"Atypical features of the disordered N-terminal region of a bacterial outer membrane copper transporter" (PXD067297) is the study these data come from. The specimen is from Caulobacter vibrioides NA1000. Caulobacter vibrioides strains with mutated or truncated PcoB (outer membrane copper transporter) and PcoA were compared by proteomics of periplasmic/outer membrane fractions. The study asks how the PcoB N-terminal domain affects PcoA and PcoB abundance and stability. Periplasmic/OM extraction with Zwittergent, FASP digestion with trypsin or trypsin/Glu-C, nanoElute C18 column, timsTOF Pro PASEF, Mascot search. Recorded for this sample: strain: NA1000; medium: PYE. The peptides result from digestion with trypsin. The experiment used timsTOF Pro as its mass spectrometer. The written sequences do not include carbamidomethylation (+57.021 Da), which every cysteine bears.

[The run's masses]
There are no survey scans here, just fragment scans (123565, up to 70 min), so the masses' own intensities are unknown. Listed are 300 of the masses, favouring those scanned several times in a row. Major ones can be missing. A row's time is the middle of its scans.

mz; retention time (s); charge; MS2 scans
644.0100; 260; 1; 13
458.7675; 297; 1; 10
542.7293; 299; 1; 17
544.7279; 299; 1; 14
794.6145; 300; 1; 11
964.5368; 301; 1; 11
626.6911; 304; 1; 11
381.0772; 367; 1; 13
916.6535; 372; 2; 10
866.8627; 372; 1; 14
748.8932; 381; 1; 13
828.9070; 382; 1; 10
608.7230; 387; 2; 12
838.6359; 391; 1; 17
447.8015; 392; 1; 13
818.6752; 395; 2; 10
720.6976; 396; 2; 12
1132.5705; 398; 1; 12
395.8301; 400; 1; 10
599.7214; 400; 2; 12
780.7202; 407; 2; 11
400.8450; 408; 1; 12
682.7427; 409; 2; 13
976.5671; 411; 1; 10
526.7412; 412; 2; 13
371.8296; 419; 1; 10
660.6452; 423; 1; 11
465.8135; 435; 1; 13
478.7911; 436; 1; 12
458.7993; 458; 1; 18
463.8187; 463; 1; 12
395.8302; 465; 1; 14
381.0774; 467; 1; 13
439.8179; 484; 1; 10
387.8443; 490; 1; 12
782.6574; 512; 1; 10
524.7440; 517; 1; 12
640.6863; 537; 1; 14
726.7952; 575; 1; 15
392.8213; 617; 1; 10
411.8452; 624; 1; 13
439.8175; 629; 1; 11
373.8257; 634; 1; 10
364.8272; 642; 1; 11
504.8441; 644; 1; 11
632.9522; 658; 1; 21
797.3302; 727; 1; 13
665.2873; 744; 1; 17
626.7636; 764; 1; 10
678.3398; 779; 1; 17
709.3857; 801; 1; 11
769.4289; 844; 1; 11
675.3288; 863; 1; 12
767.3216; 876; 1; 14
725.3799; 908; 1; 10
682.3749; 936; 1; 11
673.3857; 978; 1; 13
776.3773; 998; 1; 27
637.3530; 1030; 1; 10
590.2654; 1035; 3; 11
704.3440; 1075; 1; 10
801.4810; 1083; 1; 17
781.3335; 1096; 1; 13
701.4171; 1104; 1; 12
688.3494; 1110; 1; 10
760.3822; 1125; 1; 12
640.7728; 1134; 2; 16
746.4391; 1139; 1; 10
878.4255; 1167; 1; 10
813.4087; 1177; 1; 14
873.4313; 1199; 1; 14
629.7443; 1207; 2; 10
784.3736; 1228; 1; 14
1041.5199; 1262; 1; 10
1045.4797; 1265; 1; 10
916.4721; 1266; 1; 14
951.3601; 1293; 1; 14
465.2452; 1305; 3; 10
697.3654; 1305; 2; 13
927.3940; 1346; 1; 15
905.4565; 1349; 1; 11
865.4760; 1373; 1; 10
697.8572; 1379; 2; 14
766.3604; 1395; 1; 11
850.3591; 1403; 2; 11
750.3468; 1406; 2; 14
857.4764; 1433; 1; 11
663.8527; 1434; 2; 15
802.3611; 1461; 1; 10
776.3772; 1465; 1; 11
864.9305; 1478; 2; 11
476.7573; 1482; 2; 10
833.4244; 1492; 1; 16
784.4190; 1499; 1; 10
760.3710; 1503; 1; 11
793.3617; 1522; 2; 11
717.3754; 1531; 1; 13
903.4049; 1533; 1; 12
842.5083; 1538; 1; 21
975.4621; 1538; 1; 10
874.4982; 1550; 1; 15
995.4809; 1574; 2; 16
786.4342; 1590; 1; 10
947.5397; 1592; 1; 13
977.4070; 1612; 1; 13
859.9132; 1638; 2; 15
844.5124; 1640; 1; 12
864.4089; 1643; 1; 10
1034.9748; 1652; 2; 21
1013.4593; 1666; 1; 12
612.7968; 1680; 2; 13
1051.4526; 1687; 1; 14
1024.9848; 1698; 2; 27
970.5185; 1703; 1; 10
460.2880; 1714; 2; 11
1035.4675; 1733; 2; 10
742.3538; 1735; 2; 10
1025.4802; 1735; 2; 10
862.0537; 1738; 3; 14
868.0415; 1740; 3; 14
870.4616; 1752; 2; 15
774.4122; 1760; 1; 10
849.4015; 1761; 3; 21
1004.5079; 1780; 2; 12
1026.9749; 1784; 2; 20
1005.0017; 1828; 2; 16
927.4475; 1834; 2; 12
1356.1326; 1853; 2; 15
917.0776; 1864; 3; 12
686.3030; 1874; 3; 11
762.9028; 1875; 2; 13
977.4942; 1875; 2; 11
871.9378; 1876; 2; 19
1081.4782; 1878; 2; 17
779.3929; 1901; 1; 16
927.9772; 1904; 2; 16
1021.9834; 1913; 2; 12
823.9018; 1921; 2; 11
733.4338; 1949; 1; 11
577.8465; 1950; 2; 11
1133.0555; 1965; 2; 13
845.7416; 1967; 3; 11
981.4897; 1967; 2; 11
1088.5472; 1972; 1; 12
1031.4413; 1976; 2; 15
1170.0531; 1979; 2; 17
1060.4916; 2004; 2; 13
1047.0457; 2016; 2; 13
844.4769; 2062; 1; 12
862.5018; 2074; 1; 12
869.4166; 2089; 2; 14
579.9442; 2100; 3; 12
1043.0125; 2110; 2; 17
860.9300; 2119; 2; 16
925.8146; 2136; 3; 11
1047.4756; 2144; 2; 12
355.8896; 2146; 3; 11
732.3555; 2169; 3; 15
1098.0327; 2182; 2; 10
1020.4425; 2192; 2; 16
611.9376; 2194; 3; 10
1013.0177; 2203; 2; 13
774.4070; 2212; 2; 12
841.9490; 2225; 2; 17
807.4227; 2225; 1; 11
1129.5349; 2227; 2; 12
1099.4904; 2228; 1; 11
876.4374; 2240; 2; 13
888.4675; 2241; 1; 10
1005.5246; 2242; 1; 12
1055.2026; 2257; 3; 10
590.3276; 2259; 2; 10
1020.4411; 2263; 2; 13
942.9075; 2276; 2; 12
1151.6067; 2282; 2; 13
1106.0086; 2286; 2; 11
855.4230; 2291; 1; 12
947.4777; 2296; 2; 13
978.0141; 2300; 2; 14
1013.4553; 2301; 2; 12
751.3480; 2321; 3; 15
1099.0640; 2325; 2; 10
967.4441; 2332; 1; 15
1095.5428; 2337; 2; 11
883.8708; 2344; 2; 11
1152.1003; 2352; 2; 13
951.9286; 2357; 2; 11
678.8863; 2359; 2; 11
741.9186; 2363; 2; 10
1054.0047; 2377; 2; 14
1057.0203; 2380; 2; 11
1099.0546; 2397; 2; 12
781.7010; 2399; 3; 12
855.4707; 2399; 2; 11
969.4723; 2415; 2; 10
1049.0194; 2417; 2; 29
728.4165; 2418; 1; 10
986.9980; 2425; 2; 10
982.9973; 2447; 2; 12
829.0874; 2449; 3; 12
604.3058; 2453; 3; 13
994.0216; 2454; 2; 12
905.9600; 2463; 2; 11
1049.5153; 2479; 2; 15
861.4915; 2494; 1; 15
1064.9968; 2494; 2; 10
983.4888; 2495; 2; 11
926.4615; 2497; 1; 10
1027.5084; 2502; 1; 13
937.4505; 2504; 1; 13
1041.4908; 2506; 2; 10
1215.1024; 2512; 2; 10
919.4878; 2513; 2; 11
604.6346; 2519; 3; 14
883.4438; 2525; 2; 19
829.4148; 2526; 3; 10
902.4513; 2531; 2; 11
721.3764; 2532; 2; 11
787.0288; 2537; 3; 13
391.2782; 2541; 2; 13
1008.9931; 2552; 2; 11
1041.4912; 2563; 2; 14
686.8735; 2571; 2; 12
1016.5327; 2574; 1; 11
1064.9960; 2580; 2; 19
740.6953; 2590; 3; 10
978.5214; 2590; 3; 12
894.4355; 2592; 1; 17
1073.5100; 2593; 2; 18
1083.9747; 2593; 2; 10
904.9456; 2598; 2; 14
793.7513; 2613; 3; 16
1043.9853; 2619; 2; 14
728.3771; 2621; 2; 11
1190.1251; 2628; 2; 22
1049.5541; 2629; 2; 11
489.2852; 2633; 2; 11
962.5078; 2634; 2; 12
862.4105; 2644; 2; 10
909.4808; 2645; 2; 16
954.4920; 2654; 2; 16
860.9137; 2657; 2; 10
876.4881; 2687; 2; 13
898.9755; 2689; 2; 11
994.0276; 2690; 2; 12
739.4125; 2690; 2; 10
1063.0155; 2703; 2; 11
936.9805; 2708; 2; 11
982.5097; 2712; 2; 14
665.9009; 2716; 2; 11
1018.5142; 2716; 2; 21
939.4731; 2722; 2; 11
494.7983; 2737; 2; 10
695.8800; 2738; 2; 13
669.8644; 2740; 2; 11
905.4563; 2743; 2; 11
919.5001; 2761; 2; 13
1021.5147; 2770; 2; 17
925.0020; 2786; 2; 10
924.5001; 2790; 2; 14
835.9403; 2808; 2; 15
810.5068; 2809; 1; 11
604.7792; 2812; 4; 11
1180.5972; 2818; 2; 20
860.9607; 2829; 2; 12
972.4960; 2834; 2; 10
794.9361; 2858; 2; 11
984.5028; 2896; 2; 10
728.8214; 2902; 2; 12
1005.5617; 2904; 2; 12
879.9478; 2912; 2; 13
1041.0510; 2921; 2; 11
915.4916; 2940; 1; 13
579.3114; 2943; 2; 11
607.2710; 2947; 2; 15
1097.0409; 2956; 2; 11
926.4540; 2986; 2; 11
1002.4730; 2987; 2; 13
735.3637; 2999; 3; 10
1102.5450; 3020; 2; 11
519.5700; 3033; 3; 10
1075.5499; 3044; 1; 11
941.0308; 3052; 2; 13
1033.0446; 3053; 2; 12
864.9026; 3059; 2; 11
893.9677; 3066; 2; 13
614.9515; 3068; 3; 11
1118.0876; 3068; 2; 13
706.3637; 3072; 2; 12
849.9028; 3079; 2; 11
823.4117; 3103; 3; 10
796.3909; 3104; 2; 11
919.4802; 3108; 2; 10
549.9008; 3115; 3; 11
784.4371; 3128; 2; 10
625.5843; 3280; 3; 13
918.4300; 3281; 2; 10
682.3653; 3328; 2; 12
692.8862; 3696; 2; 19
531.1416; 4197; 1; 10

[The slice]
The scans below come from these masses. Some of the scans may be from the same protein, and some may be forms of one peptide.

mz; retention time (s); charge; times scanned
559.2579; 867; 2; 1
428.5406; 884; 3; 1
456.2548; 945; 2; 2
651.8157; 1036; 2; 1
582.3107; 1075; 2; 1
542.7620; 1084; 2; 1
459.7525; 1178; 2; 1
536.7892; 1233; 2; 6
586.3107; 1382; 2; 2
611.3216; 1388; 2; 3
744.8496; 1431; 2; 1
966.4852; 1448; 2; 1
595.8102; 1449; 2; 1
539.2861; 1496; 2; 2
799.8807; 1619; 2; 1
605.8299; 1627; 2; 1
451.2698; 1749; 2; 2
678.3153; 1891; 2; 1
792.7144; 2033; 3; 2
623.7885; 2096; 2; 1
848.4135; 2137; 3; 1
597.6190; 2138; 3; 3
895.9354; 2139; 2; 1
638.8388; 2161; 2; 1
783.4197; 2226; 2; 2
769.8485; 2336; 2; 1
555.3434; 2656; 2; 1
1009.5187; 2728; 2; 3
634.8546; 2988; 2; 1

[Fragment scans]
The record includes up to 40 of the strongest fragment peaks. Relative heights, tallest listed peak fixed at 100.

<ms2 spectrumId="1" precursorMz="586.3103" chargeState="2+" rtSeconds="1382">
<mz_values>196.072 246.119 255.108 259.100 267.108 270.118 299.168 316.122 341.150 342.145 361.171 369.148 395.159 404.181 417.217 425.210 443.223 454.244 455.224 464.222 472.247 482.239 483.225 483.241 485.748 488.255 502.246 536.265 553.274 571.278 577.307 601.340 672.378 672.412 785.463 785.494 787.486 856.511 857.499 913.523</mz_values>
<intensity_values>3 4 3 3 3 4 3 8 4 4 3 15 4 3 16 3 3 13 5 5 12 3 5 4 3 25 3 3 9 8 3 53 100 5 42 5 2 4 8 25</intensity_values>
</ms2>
Possible identities:
  GGSGGAIALAGANR - very high, 99%
Source protein: Acetyl-coenzyme A carboxylase carboxyl transferase subunit alpha (accA, B8H2N7)
Matched peaks:
259.100,b4
299.168,internal GGAI
316.122,b5
369.148,b6-H2O
417.217,y4
482.239,b7-H2O
488.255,y5
553.274,b8-H2O
571.278,b8
577.307,prec-H2O++
601.340,y6
672.378,y7
785.463,y8
856.511,y9
913.523,y10

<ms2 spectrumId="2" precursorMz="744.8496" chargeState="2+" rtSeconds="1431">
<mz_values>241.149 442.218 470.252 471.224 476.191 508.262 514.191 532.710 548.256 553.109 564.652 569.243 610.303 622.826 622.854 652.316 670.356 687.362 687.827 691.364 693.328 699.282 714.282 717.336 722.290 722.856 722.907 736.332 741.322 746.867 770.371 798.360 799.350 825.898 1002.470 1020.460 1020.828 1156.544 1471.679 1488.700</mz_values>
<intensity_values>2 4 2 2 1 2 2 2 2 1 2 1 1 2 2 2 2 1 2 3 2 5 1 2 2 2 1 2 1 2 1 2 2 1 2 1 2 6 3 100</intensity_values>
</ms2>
Possible identities:
  GGAFHNDVVCVGTR - moderate, 80%
  other - very low, 20%
Source protein: N-succinylarginine dihydrolase 2 (astB2, Q9A7W1), if the peptide is right
Matched peaks:
652.316,y11++
687.827,y12++
691.364,y6
699.282,b7
736.332,prec-NH3++
798.360,b8
1002.470,y9-NH3
1156.544,y10
1488.700,prec

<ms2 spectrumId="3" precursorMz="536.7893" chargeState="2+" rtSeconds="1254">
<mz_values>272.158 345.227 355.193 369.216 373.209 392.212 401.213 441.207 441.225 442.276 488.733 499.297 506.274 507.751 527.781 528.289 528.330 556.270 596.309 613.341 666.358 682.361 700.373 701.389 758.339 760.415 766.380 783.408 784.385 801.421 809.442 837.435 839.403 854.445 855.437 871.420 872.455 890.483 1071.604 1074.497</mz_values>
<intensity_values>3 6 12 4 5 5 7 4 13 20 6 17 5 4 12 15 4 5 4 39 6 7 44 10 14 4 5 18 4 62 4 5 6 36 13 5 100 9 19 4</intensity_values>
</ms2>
Possible identities:
  SLATSNGPIGR - very high, 99%
Source protein: N-succinylarginine dihydrolase 2 (astB2, Q9A7W1)
Matched peaks:
272.158,b3
345.227,y3
355.193,b4-H2O
373.209,b4
392.212,y8-H2O++
401.213,y8++
442.276,y4
499.297,y5
527.781,prec-H2O++
556.270,b6-H2O
596.309,y6-NH3
613.341,y6
682.361,y7-H2O
700.373,y7
783.408,y8-H2O
784.385,y8-NH3
801.421,y8
854.445,y9-H2O
855.437,y9-NH3
872.455,y9

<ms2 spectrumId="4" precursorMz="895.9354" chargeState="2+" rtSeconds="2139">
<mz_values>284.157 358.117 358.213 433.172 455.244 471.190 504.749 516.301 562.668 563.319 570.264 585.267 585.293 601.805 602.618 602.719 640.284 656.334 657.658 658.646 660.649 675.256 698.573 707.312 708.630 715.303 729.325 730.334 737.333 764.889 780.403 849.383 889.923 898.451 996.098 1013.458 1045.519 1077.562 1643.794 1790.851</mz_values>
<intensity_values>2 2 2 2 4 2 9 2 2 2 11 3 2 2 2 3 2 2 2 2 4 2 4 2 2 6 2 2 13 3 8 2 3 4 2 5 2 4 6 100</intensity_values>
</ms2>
Possible identities:
  FAVHDPLPAQPHFADE - moderate, 75%
  other - very low, 25%
Source protein: N-succinylarginine dihydrolase 2 (astB2, Q9A7W1), if the peptide is right
Matched peaks:
455.244,b4
570.264,b5
715.303,y6
737.333,y13++
764.889,b14++
780.403,b7
1643.794,b15
1790.851,prec

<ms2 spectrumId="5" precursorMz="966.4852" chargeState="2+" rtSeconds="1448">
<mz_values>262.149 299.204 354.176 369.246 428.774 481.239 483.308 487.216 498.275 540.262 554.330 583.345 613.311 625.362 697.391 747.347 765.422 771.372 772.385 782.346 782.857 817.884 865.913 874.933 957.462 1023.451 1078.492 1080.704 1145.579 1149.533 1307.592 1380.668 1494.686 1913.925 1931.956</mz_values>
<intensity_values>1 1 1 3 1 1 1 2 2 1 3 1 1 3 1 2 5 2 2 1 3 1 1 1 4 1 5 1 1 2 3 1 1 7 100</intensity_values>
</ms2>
Possible identities:
  ALIAANAGTASGYGTDHVSR - very high, 99%
Source protein: Low-specificity L-threonine aldolase (CCNA_03190, A0A0H3CBP0)
Matched peaks:
262.149,y2
369.246,b4
498.275,y4
554.330,b6
613.311,y5
625.362,b7
765.422,b9-H2O
771.372,y7
782.346,y16++
817.884,y17++
865.913,y18-NH3++
957.462,prec-H2O++
1078.492,y10
1149.533,y11
1307.592,y13
1931.956,prec

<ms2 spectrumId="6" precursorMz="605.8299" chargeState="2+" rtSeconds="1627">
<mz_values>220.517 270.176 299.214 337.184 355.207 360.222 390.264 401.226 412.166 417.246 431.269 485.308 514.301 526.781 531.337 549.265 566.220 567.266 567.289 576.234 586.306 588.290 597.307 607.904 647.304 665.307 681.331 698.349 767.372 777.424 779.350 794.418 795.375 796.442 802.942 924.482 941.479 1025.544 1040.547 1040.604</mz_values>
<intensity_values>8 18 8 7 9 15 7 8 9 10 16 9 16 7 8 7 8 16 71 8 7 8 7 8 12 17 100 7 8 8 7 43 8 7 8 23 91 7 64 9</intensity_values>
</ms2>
Possible identities:
  AVVFLNPDHAK - very high, 99%
Source protein: Low-specificity L-threonine aldolase (CCNA_03190, A0A0H3CBP0)
Matched peaks:
270.176,b3
355.207,y3
417.246,b4
549.265,y5-H2O
567.289,y5
597.307,prec-NH3++
681.331,y6
794.418,y7
941.479,y8
1040.547,y9

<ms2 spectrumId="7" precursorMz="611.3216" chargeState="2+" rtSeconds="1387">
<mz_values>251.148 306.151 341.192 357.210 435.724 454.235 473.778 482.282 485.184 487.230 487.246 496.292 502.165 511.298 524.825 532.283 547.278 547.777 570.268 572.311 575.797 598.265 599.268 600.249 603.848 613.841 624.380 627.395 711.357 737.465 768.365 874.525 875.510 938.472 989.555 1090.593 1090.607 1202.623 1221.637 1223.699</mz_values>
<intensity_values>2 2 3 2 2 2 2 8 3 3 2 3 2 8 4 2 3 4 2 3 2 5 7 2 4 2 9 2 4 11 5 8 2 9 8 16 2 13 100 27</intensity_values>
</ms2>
Possible identities:
  MTDHLIGLGHK - very high, 99%
Source protein: SalR-family ligand-binding transcriptional regulator (CCNA_02401, A0A0H3CAD0)
Matched peaks:
341.192,y3
485.184,b4
511.298,y5
570.268,a5
598.265,b5
624.380,y6
711.357,b6
737.465,y7
768.365,b7
874.525,y8
938.472,b9
989.555,y9
1090.607,y10
1221.637,prec

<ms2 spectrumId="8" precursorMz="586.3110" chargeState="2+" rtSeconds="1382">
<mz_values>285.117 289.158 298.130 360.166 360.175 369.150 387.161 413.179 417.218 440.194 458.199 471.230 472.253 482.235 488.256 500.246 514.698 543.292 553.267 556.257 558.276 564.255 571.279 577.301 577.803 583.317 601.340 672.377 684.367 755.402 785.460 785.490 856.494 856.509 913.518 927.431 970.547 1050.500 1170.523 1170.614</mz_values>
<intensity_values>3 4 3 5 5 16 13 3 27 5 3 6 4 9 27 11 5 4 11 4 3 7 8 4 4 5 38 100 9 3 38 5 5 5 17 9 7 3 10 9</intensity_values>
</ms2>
The same precursor as scan 1 and at about the same time. Shared peaks include that scan's b8, y4, y5, y6, y7, y8, y9 and y10.
Possible identities:
  GGSGGAIALAGANR - very high, 99%
Source protein: Acetyl-coenzyme A carboxylase carboxyl transferase subunit alpha (accA, B8H2N7)
Matched peaks:
289.158,y2
369.150,b6-H2O
387.161,b6
417.218,y4
471.230,y5-NH3
472.253,a7
482.235,b7-H2O
488.256,y5
500.246,b7
553.267,b8-H2O
571.279,b8
577.301,prec-H2O++
577.803,prec-NH3++
601.340,y6
672.377,y7
684.367,b9
755.402,b10
785.460,y8
856.494,y9
913.518,y10
970.547,y11

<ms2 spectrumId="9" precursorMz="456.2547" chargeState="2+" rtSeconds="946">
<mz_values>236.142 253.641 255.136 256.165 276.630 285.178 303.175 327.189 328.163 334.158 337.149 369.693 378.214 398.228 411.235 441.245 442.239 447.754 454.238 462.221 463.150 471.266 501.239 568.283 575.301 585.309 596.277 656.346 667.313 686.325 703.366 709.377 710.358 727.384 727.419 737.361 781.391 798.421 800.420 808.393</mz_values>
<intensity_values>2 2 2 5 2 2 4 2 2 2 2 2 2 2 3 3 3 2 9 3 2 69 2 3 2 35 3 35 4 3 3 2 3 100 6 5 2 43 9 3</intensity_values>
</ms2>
Possible identities:
  LAAANPAQR - very high, 99%
Source protein: N-succinylarginine dihydrolase 2 (astB2, Q9A7W1)
Matched peaks:
256.165,b3
303.175,y2
328.163,internal AAAN
441.245,b5
454.238,y4-NH3
471.266,y4
568.283,y5-NH3
585.309,y5
656.346,y6
710.358,y7-NH3
727.384,y7
781.391,y8-NH3
798.421,y8

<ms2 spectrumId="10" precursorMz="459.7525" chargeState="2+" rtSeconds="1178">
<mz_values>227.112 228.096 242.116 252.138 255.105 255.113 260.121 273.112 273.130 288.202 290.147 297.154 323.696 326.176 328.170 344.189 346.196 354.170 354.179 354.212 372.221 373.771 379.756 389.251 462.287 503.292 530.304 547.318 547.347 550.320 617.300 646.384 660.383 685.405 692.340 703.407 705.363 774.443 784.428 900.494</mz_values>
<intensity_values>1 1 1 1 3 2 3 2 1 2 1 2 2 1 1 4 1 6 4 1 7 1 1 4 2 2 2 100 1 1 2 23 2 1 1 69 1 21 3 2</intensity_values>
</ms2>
Possible identities:
  GSAGVSATLR - very high, 99%
Source protein: Conserved transmembrane protein (CCNA_02679, A0A0H3CCQ7)
Matched peaks:
255.105,b4-H2O
260.121,internal SAT
288.202,y2
323.696,y6++
354.179,b5-H2O
372.221,y3-NH3
389.251,y3
547.318,y5
646.384,y6
685.405,y7-H2O
703.407,y7
774.443,y8

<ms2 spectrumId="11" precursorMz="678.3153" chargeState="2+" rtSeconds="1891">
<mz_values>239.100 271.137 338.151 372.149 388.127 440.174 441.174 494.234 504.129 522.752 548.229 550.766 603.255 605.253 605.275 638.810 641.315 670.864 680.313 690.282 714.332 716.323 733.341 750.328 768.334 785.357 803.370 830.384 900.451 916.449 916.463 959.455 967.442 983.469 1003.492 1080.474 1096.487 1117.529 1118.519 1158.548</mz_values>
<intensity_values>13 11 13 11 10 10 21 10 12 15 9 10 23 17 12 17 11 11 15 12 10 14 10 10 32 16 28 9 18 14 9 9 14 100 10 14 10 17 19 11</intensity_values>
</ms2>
Possible identities:
  ISIGGGSCAISGGYG - moderate, 80%
  other - very low, 20%
Source protein: Keratin, type II cytoskeletal 6A (KRT6A, P02538, Homo sapiens) (or a close relative), a common contaminant, if the peptide is right
Matched peaks:
239.100,y2
440.174,y5
714.332,b8-H2O
785.357,b9-H2O
803.370,b9
916.449,b10
1003.492,b11
1117.529,b13

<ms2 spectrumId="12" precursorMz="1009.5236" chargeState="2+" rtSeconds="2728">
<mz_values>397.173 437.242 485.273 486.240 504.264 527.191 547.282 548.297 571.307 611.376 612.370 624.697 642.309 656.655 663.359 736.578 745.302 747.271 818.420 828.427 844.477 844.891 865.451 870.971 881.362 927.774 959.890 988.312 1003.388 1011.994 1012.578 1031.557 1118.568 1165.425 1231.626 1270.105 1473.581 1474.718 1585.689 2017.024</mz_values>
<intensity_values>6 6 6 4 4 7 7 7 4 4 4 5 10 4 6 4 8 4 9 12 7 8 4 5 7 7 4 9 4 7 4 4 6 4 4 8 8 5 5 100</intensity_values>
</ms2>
Possible identities: not identified

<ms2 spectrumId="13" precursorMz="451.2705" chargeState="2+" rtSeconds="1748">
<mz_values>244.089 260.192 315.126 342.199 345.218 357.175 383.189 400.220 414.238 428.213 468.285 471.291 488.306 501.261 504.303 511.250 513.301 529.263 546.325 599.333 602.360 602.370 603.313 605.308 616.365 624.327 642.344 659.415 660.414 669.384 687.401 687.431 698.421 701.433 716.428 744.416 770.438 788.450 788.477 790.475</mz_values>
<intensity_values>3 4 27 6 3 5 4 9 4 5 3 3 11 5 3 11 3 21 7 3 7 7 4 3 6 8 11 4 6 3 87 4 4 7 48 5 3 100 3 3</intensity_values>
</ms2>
Possible identities:
  ITAQDLIK - very high, 99%
Source protein: Acetyl-coenzyme A carboxylase carboxyl transferase subunit alpha (accA, B8H2N7)
Matched peaks:
342.199,internal DLI
357.175,internal QDL
414.238,b4
428.213,internal AQDL
488.306,y4
511.250,b5-H2O
529.263,b5
599.333,y5-NH3
616.365,y5
624.327,b6-H2O
642.344,b6
687.401,y6
770.438,y7-H2O
788.450,y7

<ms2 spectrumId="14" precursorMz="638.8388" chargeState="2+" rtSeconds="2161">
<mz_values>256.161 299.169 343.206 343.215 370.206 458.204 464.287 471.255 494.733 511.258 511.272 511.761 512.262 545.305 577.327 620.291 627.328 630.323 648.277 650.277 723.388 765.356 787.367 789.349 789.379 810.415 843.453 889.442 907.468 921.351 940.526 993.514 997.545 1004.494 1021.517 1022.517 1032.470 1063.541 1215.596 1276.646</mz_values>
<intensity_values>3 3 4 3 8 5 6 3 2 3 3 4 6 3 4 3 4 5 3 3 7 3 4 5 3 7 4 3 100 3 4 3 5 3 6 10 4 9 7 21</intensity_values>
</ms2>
Possible identities:
  AALNPSMQGFIK - high, 90%
Source protein: Alpha/beta hydrolase family protein (CCNA_03409, A0A0H3CD12)
Matched peaks:
256.161,b3
299.169,internal ALN
370.206,b4
464.287,y4
511.258,y9++
630.323,prec-NH3++
648.277,internal PSMQGF
723.388,y6
810.415,y7
907.468,y8
1004.494,y9-NH3
1021.517,y9

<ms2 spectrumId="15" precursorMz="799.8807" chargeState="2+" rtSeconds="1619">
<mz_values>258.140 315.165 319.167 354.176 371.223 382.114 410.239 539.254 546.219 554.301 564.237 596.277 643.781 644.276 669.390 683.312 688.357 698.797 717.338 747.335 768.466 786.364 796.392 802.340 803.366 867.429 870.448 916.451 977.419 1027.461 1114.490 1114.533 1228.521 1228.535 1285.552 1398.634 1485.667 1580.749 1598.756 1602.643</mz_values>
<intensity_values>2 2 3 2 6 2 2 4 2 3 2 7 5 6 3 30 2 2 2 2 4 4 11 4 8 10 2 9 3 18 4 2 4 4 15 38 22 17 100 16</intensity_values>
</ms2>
Possible identities:
  ISIGGGSCAISGGYGSR - very high, 99%
Source protein: Keratin, type II cytoskeletal 6A (KRT6A, P02538, Homo sapiens) (or a close relative), a common contaminant
Matched peaks:
315.165,internal SIGG
319.167,y3
371.223,b4
410.239,b5-H2O
539.254,y5
596.277,y6
683.312,y7
796.392,y8
803.366,b9
867.429,y9
916.451,b10
1027.461,y10
1114.490,y11
1228.535,y13
1285.552,y14
1398.634,y15
1485.667,y16
1598.756,prec

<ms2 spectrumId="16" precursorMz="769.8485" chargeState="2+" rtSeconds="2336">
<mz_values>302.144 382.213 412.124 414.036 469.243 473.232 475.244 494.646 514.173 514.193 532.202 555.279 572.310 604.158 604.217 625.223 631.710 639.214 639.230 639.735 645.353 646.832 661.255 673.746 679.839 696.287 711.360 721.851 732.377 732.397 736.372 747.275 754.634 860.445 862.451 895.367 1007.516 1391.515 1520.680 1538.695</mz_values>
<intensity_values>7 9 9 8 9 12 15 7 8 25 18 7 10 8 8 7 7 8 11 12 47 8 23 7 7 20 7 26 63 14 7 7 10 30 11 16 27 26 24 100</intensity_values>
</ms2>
Possible identities:
  (-17.03)-QGDFTFQSGLEQAK - high, 90%
Source protein: SalR-family ligand-binding transcriptional regulator (CCNA_02401, A0A0H3CAD0)
Matched peaks:
475.244,y4
514.193,b5-H2O
532.202,b5
645.353,y6
661.255,b6-H2O
732.397,y7
860.445,y8
1007.516,y9

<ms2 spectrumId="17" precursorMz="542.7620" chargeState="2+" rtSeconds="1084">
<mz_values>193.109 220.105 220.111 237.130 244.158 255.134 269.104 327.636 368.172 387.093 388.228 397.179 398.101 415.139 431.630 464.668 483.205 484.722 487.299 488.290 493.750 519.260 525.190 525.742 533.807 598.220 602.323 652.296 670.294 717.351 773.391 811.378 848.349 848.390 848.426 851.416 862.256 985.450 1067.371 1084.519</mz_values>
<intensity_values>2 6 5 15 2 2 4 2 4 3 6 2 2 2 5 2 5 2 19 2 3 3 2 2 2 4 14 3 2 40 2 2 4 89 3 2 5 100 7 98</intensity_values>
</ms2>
Possible identities:
  VHMDDVAAAR - very high, 99%
Source protein: SalR-family ligand-binding transcriptional regulator (CCNA_02401, A0A0H3CAD0)
Matched peaks:
237.130,b2
269.104,internal HM
368.172,b3
388.228,y4
483.205,b4
484.722,y9-NH3++
487.299,y5
598.220,b5
602.323,y6
717.351,y7
848.390,y8
985.450,y9
1084.519,prec

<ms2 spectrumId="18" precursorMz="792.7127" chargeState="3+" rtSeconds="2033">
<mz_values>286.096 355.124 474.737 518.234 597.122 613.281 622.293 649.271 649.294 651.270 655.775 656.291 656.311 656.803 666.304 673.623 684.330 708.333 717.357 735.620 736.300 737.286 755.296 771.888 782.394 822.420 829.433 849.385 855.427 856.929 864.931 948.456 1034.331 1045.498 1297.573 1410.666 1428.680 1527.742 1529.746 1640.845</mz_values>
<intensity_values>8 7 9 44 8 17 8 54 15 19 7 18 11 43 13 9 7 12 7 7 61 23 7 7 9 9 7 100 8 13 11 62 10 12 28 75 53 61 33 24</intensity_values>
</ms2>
Possible identities:
  LSQMQTHISDTSVVLSMDNNR - high, 90%
Source protein: Keratin, type II cytoskeletal 6A (KRT6A, P02538, Homo sapiens) (or a close relative), a common contaminant
Matched peaks:
474.737,y8++
518.234,y4
613.281,b11-NH3++
649.271,y5
656.311,b12-H2O++
656.803,b12-NH3++
736.300,y6
849.385,y7
855.427,b16-H2O++
948.456,y8
1410.666,b13-H2O
1428.680,b13
1527.742,b14
1640.845,b15

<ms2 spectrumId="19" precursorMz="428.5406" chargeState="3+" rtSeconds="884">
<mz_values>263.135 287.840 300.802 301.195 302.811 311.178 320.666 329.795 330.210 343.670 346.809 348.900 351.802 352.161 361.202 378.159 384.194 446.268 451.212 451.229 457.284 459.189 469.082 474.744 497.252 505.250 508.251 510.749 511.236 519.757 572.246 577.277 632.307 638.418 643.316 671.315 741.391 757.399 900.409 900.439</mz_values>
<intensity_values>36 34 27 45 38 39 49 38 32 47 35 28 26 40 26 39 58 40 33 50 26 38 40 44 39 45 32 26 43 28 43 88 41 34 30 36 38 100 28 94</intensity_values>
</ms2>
Possible identities: no peptide assigned

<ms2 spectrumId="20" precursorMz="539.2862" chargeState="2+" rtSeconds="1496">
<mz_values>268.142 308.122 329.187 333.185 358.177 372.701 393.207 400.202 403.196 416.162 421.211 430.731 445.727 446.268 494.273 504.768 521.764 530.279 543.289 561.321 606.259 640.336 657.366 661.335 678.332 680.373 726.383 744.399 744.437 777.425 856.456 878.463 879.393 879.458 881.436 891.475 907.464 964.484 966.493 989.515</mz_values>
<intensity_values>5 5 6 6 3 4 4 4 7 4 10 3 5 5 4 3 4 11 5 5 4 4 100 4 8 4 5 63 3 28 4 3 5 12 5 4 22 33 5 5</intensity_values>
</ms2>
Possible identities:
  LGYSPNLSAR - very high, 99%
Source protein: SalR-family ligand-binding transcriptional regulator (CCNA_02401, A0A0H3CAD0)
Matched peaks:
308.122,internal GYS
329.187,y6++
333.185,y3
372.701,y7++
403.196,b4-H2O
421.211,b4
445.727,y8-NH3++
446.268,y4
530.279,prec-H2O++
543.289,y5-NH3
640.336,y6-NH3
657.366,y6
726.383,y7-H2O
744.399,y7
907.464,y8
964.484,y9

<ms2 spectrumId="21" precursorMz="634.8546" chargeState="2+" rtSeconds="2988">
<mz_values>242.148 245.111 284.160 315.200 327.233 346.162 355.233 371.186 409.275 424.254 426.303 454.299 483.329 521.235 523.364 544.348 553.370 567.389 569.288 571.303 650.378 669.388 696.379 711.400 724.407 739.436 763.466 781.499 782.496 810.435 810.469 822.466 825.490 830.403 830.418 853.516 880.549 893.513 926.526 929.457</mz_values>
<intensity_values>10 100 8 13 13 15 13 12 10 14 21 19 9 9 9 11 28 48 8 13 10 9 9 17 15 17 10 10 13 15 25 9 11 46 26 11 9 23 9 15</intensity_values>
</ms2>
Possible identities:
  IAGLVLVDAATPE - very high, 99%
Source protein: Alpha/beta hydrolase family protein (CCNA_03409, A0A0H3CD12)
Matched peaks:
242.148,b3
245.111,y2
346.162,y3
355.233,b4
426.303,a5
454.299,b5
567.389,b6
763.466,b8-H2O

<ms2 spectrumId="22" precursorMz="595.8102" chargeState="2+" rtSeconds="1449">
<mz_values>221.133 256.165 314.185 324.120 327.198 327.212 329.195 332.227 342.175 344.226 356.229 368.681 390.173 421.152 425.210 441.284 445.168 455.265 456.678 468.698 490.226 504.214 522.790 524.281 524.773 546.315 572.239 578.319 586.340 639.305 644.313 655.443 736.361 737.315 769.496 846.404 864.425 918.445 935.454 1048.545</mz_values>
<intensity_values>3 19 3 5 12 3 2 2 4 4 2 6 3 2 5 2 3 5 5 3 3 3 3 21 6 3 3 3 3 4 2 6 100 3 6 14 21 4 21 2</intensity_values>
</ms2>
Possible identities:
  AALAQPDVSYR - very high, 99%
Source protein: Low-specificity L-threonine aldolase (CCNA_03190, A0A0H3CBP0)
Matched peaks:
256.165,b3
327.198,b4
368.681,y6++
425.210,y3
455.265,b5
524.281,y4
524.773,y9++
639.305,y5
736.361,y6
846.404,y7-H2O
864.425,y7
918.445,y8-NH3
935.454,y8
1048.545,y9

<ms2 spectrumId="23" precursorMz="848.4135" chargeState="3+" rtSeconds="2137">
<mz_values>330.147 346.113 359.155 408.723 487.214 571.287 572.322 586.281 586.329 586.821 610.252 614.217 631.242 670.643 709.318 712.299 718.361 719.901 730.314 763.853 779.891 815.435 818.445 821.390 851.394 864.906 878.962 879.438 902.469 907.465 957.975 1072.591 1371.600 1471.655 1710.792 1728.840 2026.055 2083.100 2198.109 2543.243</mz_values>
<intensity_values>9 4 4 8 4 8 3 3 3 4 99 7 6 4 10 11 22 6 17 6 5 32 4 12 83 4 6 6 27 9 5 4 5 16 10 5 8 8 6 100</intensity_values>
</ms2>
Possible identities:
  ANCDGLVGPTHSYVGLSPGNLASTR - high, 90%
Source protein: N-succinylarginine dihydrolase 2 (astB2, Q9A7W1)
Matched peaks:
346.113,b3
586.329,y12++
614.217,b6-NH3
631.242,b6
712.299,b7-H2O
730.314,b7
779.891,y15++
815.435,y8
821.390,b16++
864.906,b17++
878.962,y17++
902.469,y9
907.465,y18++
1072.591,y11
1471.655,b14
1710.792,b17-H2O
2026.055,y20
2083.100,y21
2198.109,y22
2543.243,prec

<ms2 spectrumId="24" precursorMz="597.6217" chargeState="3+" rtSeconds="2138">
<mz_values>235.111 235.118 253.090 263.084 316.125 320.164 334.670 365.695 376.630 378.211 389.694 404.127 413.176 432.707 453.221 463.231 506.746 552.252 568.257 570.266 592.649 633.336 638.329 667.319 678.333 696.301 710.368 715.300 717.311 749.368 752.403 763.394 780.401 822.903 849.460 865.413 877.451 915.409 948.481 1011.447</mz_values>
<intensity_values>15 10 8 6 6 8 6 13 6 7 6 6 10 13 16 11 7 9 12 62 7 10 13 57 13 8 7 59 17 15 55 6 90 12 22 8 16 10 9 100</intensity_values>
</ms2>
Possible identities:
  FAVHDPLPAQPHFADE - high, 90%
Source protein: N-succinylarginine dihydrolase 2 (astB2, Q9A7W1)
Matched peaks:
235.118,internal PH
253.090,internal HD
263.084,y2
413.176,y7-H2O++
453.221,internal PHFA
552.252,b5-H2O
570.266,b5
667.319,b6
678.333,internal PAQPHF
715.300,y6
752.403,a7
780.401,b7
849.460,a8
877.451,b8
948.481,b9
1011.447,y9

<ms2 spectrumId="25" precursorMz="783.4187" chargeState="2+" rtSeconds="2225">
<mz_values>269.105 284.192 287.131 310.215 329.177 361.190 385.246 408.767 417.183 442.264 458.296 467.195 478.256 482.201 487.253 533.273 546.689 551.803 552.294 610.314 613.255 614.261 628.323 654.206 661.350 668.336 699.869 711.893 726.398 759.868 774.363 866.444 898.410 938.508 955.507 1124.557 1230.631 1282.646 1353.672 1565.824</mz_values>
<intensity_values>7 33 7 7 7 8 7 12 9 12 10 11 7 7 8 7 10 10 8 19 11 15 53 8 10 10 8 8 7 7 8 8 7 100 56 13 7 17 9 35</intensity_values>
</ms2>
Possible identities:
  LVAASGEPGPYVLVGH - high, 85%
  other - very low, 15%
Source protein: Alpha/beta hydrolase family protein (CCNA_03409, A0A0H3CD12)
Matched peaks:
284.192,b3
287.131,internal AASG
329.177,internal VAAS
442.264,b5
610.314,b7-H2O
628.323,b7
668.336,y14-H2O++
938.508,y9
1124.557,y11
1282.646,y13
1353.672,y14
1565.824,prec

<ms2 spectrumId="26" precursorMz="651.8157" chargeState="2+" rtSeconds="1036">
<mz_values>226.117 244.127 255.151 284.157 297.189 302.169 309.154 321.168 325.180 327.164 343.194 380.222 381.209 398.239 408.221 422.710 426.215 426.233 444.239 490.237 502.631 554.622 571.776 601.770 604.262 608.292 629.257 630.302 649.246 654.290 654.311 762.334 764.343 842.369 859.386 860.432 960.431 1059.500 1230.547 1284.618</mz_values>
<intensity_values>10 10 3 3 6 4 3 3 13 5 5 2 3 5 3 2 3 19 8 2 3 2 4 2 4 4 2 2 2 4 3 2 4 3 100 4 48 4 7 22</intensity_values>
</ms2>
Possible identities:
  AATVTPSADAADGR - high, 90%
Source protein: N-succinylarginine dihydrolase 2 (astB2, Q9A7W1)
Matched peaks:
226.117,b3-H2O
244.127,b3
284.157,internal TVT-H2O
302.169,internal TVT
325.180,b4-H2O
343.194,b4
426.233,b5-H2O
444.239,b5
571.776,y12-H2O++
604.262,y6
762.334,y8
842.369,y9-NH3
859.386,y9
960.431,y10
1059.500,y11

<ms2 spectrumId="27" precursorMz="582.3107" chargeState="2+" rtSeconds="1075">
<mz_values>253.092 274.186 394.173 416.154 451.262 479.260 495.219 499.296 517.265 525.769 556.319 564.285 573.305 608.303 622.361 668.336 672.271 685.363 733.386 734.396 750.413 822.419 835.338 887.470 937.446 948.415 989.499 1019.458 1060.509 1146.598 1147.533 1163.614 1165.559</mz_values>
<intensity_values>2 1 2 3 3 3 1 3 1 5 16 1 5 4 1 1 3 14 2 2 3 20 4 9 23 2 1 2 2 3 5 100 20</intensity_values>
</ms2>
Possible identities:
  LIDHEGPQVR - very high, 99%
Source protein: SalR-family ligand-binding transcriptional regulator (CCNA_02401, A0A0H3CAD0)
Matched peaks:
274.186,y2
451.262,a4
479.260,b4
495.219,internal IDHE
499.296,y4
525.769,y9++
556.319,y5
573.305,prec-H2O++
608.303,b5
668.336,y6-NH3
685.363,y6
822.419,y7
937.446,y8
989.499,b9
1163.614,prec

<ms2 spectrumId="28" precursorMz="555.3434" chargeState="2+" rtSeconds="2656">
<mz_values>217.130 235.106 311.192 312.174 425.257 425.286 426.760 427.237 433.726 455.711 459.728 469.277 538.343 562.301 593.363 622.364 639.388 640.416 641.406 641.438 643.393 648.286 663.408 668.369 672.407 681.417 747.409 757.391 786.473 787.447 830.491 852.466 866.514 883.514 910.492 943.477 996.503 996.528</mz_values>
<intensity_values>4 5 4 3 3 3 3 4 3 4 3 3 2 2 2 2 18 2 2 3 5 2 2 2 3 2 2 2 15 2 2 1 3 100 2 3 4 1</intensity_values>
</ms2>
Possible identities:
  LLPFTLIHR - very high, 99%
Source protein: SalR-family ligand-binding transcriptional regulator (CCNA_02401, A0A0H3CAD0)
Matched peaks:
311.192,y5-H2O++
312.174,y2
425.257,y3
538.343,y4
622.364,y5-NH3
639.388,y5
786.473,y6
883.514,y7

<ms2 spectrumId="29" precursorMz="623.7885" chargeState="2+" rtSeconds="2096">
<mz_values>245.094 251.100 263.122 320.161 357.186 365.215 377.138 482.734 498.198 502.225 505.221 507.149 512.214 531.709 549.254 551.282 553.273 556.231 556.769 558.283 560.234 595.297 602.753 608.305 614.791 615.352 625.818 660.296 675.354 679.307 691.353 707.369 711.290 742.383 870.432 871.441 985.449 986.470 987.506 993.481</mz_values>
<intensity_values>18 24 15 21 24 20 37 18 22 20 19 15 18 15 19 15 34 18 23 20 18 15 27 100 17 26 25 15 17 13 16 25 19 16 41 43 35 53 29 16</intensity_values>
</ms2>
Possible identities:
  NFDYVGDAFAK - very high, 99%
Source protein: DUF1178 domain-containing protein (CCNA_00870, A0A0H3C6Q1)
Matched peaks:
245.094,b2-NH3
320.161,internal YVG
365.215,y3
377.138,b3
551.282,y5
608.305,y6
614.791,prec-H2O++
707.369,y7
870.432,y8
871.441,y8 M+1
985.449,y9

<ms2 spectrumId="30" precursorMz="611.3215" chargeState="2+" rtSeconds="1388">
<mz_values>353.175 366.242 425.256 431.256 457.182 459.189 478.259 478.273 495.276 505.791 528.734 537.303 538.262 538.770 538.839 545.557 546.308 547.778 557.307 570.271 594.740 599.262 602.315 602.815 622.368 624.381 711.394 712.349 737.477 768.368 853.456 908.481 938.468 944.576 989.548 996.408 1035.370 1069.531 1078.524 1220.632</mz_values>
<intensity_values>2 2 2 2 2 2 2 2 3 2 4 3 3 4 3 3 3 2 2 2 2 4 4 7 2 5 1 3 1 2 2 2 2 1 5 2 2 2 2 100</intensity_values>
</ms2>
Same precursor as scan 7 and at about the same time. Shared peaks include scan 7's b7, b9, y6, y7 and y9.
Possible identities:
  MTDHLIGLGHK - high, 85%
  other - very low, 15%
Source protein: SalR-family ligand-binding transcriptional regulator (CCNA_02401, A0A0H3CAD0)
Matched peaks:
495.276,y9++
538.262,b10++
602.315,prec-H2O++
602.815,prec-NH3++
624.381,y6
737.477,y7
768.368,b7
938.468,b9
989.548,y9

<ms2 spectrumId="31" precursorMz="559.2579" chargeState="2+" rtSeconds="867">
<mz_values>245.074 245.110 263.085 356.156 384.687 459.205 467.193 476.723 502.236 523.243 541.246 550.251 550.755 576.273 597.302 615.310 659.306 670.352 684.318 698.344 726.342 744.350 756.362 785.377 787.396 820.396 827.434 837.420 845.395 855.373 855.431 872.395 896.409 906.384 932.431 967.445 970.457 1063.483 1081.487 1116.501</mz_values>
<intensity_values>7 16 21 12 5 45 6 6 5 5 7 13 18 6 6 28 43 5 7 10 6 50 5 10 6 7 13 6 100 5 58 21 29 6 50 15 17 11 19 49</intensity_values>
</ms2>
Possible identities:
  GGASTERPVDE - very high, 99%
Source protein: SalR-family ligand-binding transcriptional regulator (CCNA_02401, A0A0H3CAD0)
Matched peaks:
245.074,y2-H2O
263.085,y2
356.156,b5-H2O
459.205,y4
476.723,b10-H2O++
502.236,y9++
550.251,prec-H2O++
597.302,y5-H2O
615.310,y5
659.306,b7
726.342,y6-H2O
744.350,y6
756.362,b8
827.434,a9
837.420,b9-H2O
845.395,y7
855.431,b9
932.431,y8
970.457,b10

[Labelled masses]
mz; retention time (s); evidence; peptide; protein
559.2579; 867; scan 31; GGASTERPVDE; SalR-family ligand-binding transcriptional regulator (A0A0H3CAD0)
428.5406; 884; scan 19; unknown; -
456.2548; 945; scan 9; LAAANPAQR; astB2
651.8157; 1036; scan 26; AATVTPSADAADGR; astB2
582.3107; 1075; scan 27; LIDHEGPQVR; SalR-family ligand-binding transcriptional regulator (A0A0H3CAD0)
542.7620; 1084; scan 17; VHMDDVAAAR; SalR-family ligand-binding transcriptional regulator (A0A0H3CAD0)
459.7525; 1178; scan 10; GSAGVSATLR; Conserved transmembrane protein (A0A0H3CCQ7)
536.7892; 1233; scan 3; SLATSNGPIGR; astB2
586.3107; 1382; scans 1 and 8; GGSGGAIALAGANR; accA
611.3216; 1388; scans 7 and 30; MTDHLIGLGHK; SalR-family ligand-binding transcriptional regulator (A0A0H3CAD0)
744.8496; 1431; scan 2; GGAFHNDVVCVGTR (uncertain); astB2, if the peptide is right
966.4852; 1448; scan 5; ALIAANAGTASGYGTDHVSR; Low-specificity L-threonine aldolase (A0A0H3CBP0)
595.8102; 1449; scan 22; AALAQPDVSYR; Low-specificity L-threonine aldolase (A0A0H3CBP0)
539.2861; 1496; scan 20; LGYSPNLSAR; SalR-family ligand-binding transcriptional regulator (A0A0H3CAD0)
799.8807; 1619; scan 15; ISIGGGSCAISGGYGSR; KRT6A of Homo sapiens (or a close relative), a contaminant
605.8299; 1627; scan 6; AVVFLNPDHAK; Low-specificity L-threonine aldolase (A0A0H3CBP0)
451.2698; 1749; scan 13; ITAQDLIK; accA
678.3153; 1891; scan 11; ISIGGGSCAISGGYG (uncertain); KRT6A of Homo sapiens (or a close relative), a contaminant, if the peptide is right
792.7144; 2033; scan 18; LSQMQTHISDTSVVLSMDNNR; KRT6A of Homo sapiens (or a close relative), a contaminant
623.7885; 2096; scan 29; NFDYVGDAFAK; DUF1178 domain-containing protein (A0A0H3C6Q1)
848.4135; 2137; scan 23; ANCDGLVGPTHSYVGLSPGNLASTR; astB2
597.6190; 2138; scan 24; FAVHDPLPAQPHFADE; astB2
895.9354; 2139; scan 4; FAVHDPLPAQPHFADE (uncertain); astB2, if the peptide is right
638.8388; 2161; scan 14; AALNPSMQGFIK; Alpha/beta hydrolase family protein (A0A0H3CD12)
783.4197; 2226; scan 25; LVAASGEPGPYVLVGH; Alpha/beta hydrolase family protein (A0A0H3CD12)
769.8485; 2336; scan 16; (-17.03)-QGDFTFQSGLEQAK; SalR-family ligand-binding transcriptional regulator (A0A0H3CAD0)
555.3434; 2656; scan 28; LLPFTLIHR; SalR-family ligand-binding transcriptional regulator (A0A0H3CAD0)
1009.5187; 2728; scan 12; unknown; -
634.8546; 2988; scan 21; IAGLVLVDAATPE; Alpha/beta hydrolase family protein (A0A0H3CD12)

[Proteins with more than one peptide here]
- Scans 1, 8 and 13: 2 peptides of Acetyl-coenzyme A carboxylase carboxyl transferase subunit alpha (accA, B8H2N7). These scans cover residues 201-214 and 251-258 of its 320 residues.
- Scans 3, 9, 23, 24 and 26: 5 peptides of N-succinylarginine dihydrolase 2 (astB2, Q9A7W1). These scans cover residues 7-31, 112-125, 160-175, 339-349 and 379-387 of its 446 residues. Scans 2 and 4 may belong here too.
- Scans 5, 6 and 22: 3 peptides of Low-specificity L-threonine aldolase (CCNA_03190, A0A0H3CBP0). These scans cover residues 26-45, 127-137 and 216-226 of its 344 residues.
- Scans 7, 16, 17, 20, 27, 28, 30 and 31: 7 peptides of SalR-family ligand-binding transcriptional regulator (CCNA_02401, A0A0H3CAD0). These scans cover residues 45-54, 108-117, 170-179, 181-191, 230-243 and 323-342 of its 350 residues.
- Scans 14, 21 and 25: 3 peptides of Alpha/beta hydrolase family protein (CCNA_03409, A0A0H3CD12). These scans cover residues 118-133 and 151-175 of its 318 residues.
- Scans 15 and 18: 2 peptides of Keratin, type II cytoskeletal 6A (KRT6A, P02538, Homo sapiens), a common contaminant. These scans cover residues 70-86 and 306-326 of its 564 residues. Scan 11 may belong here too.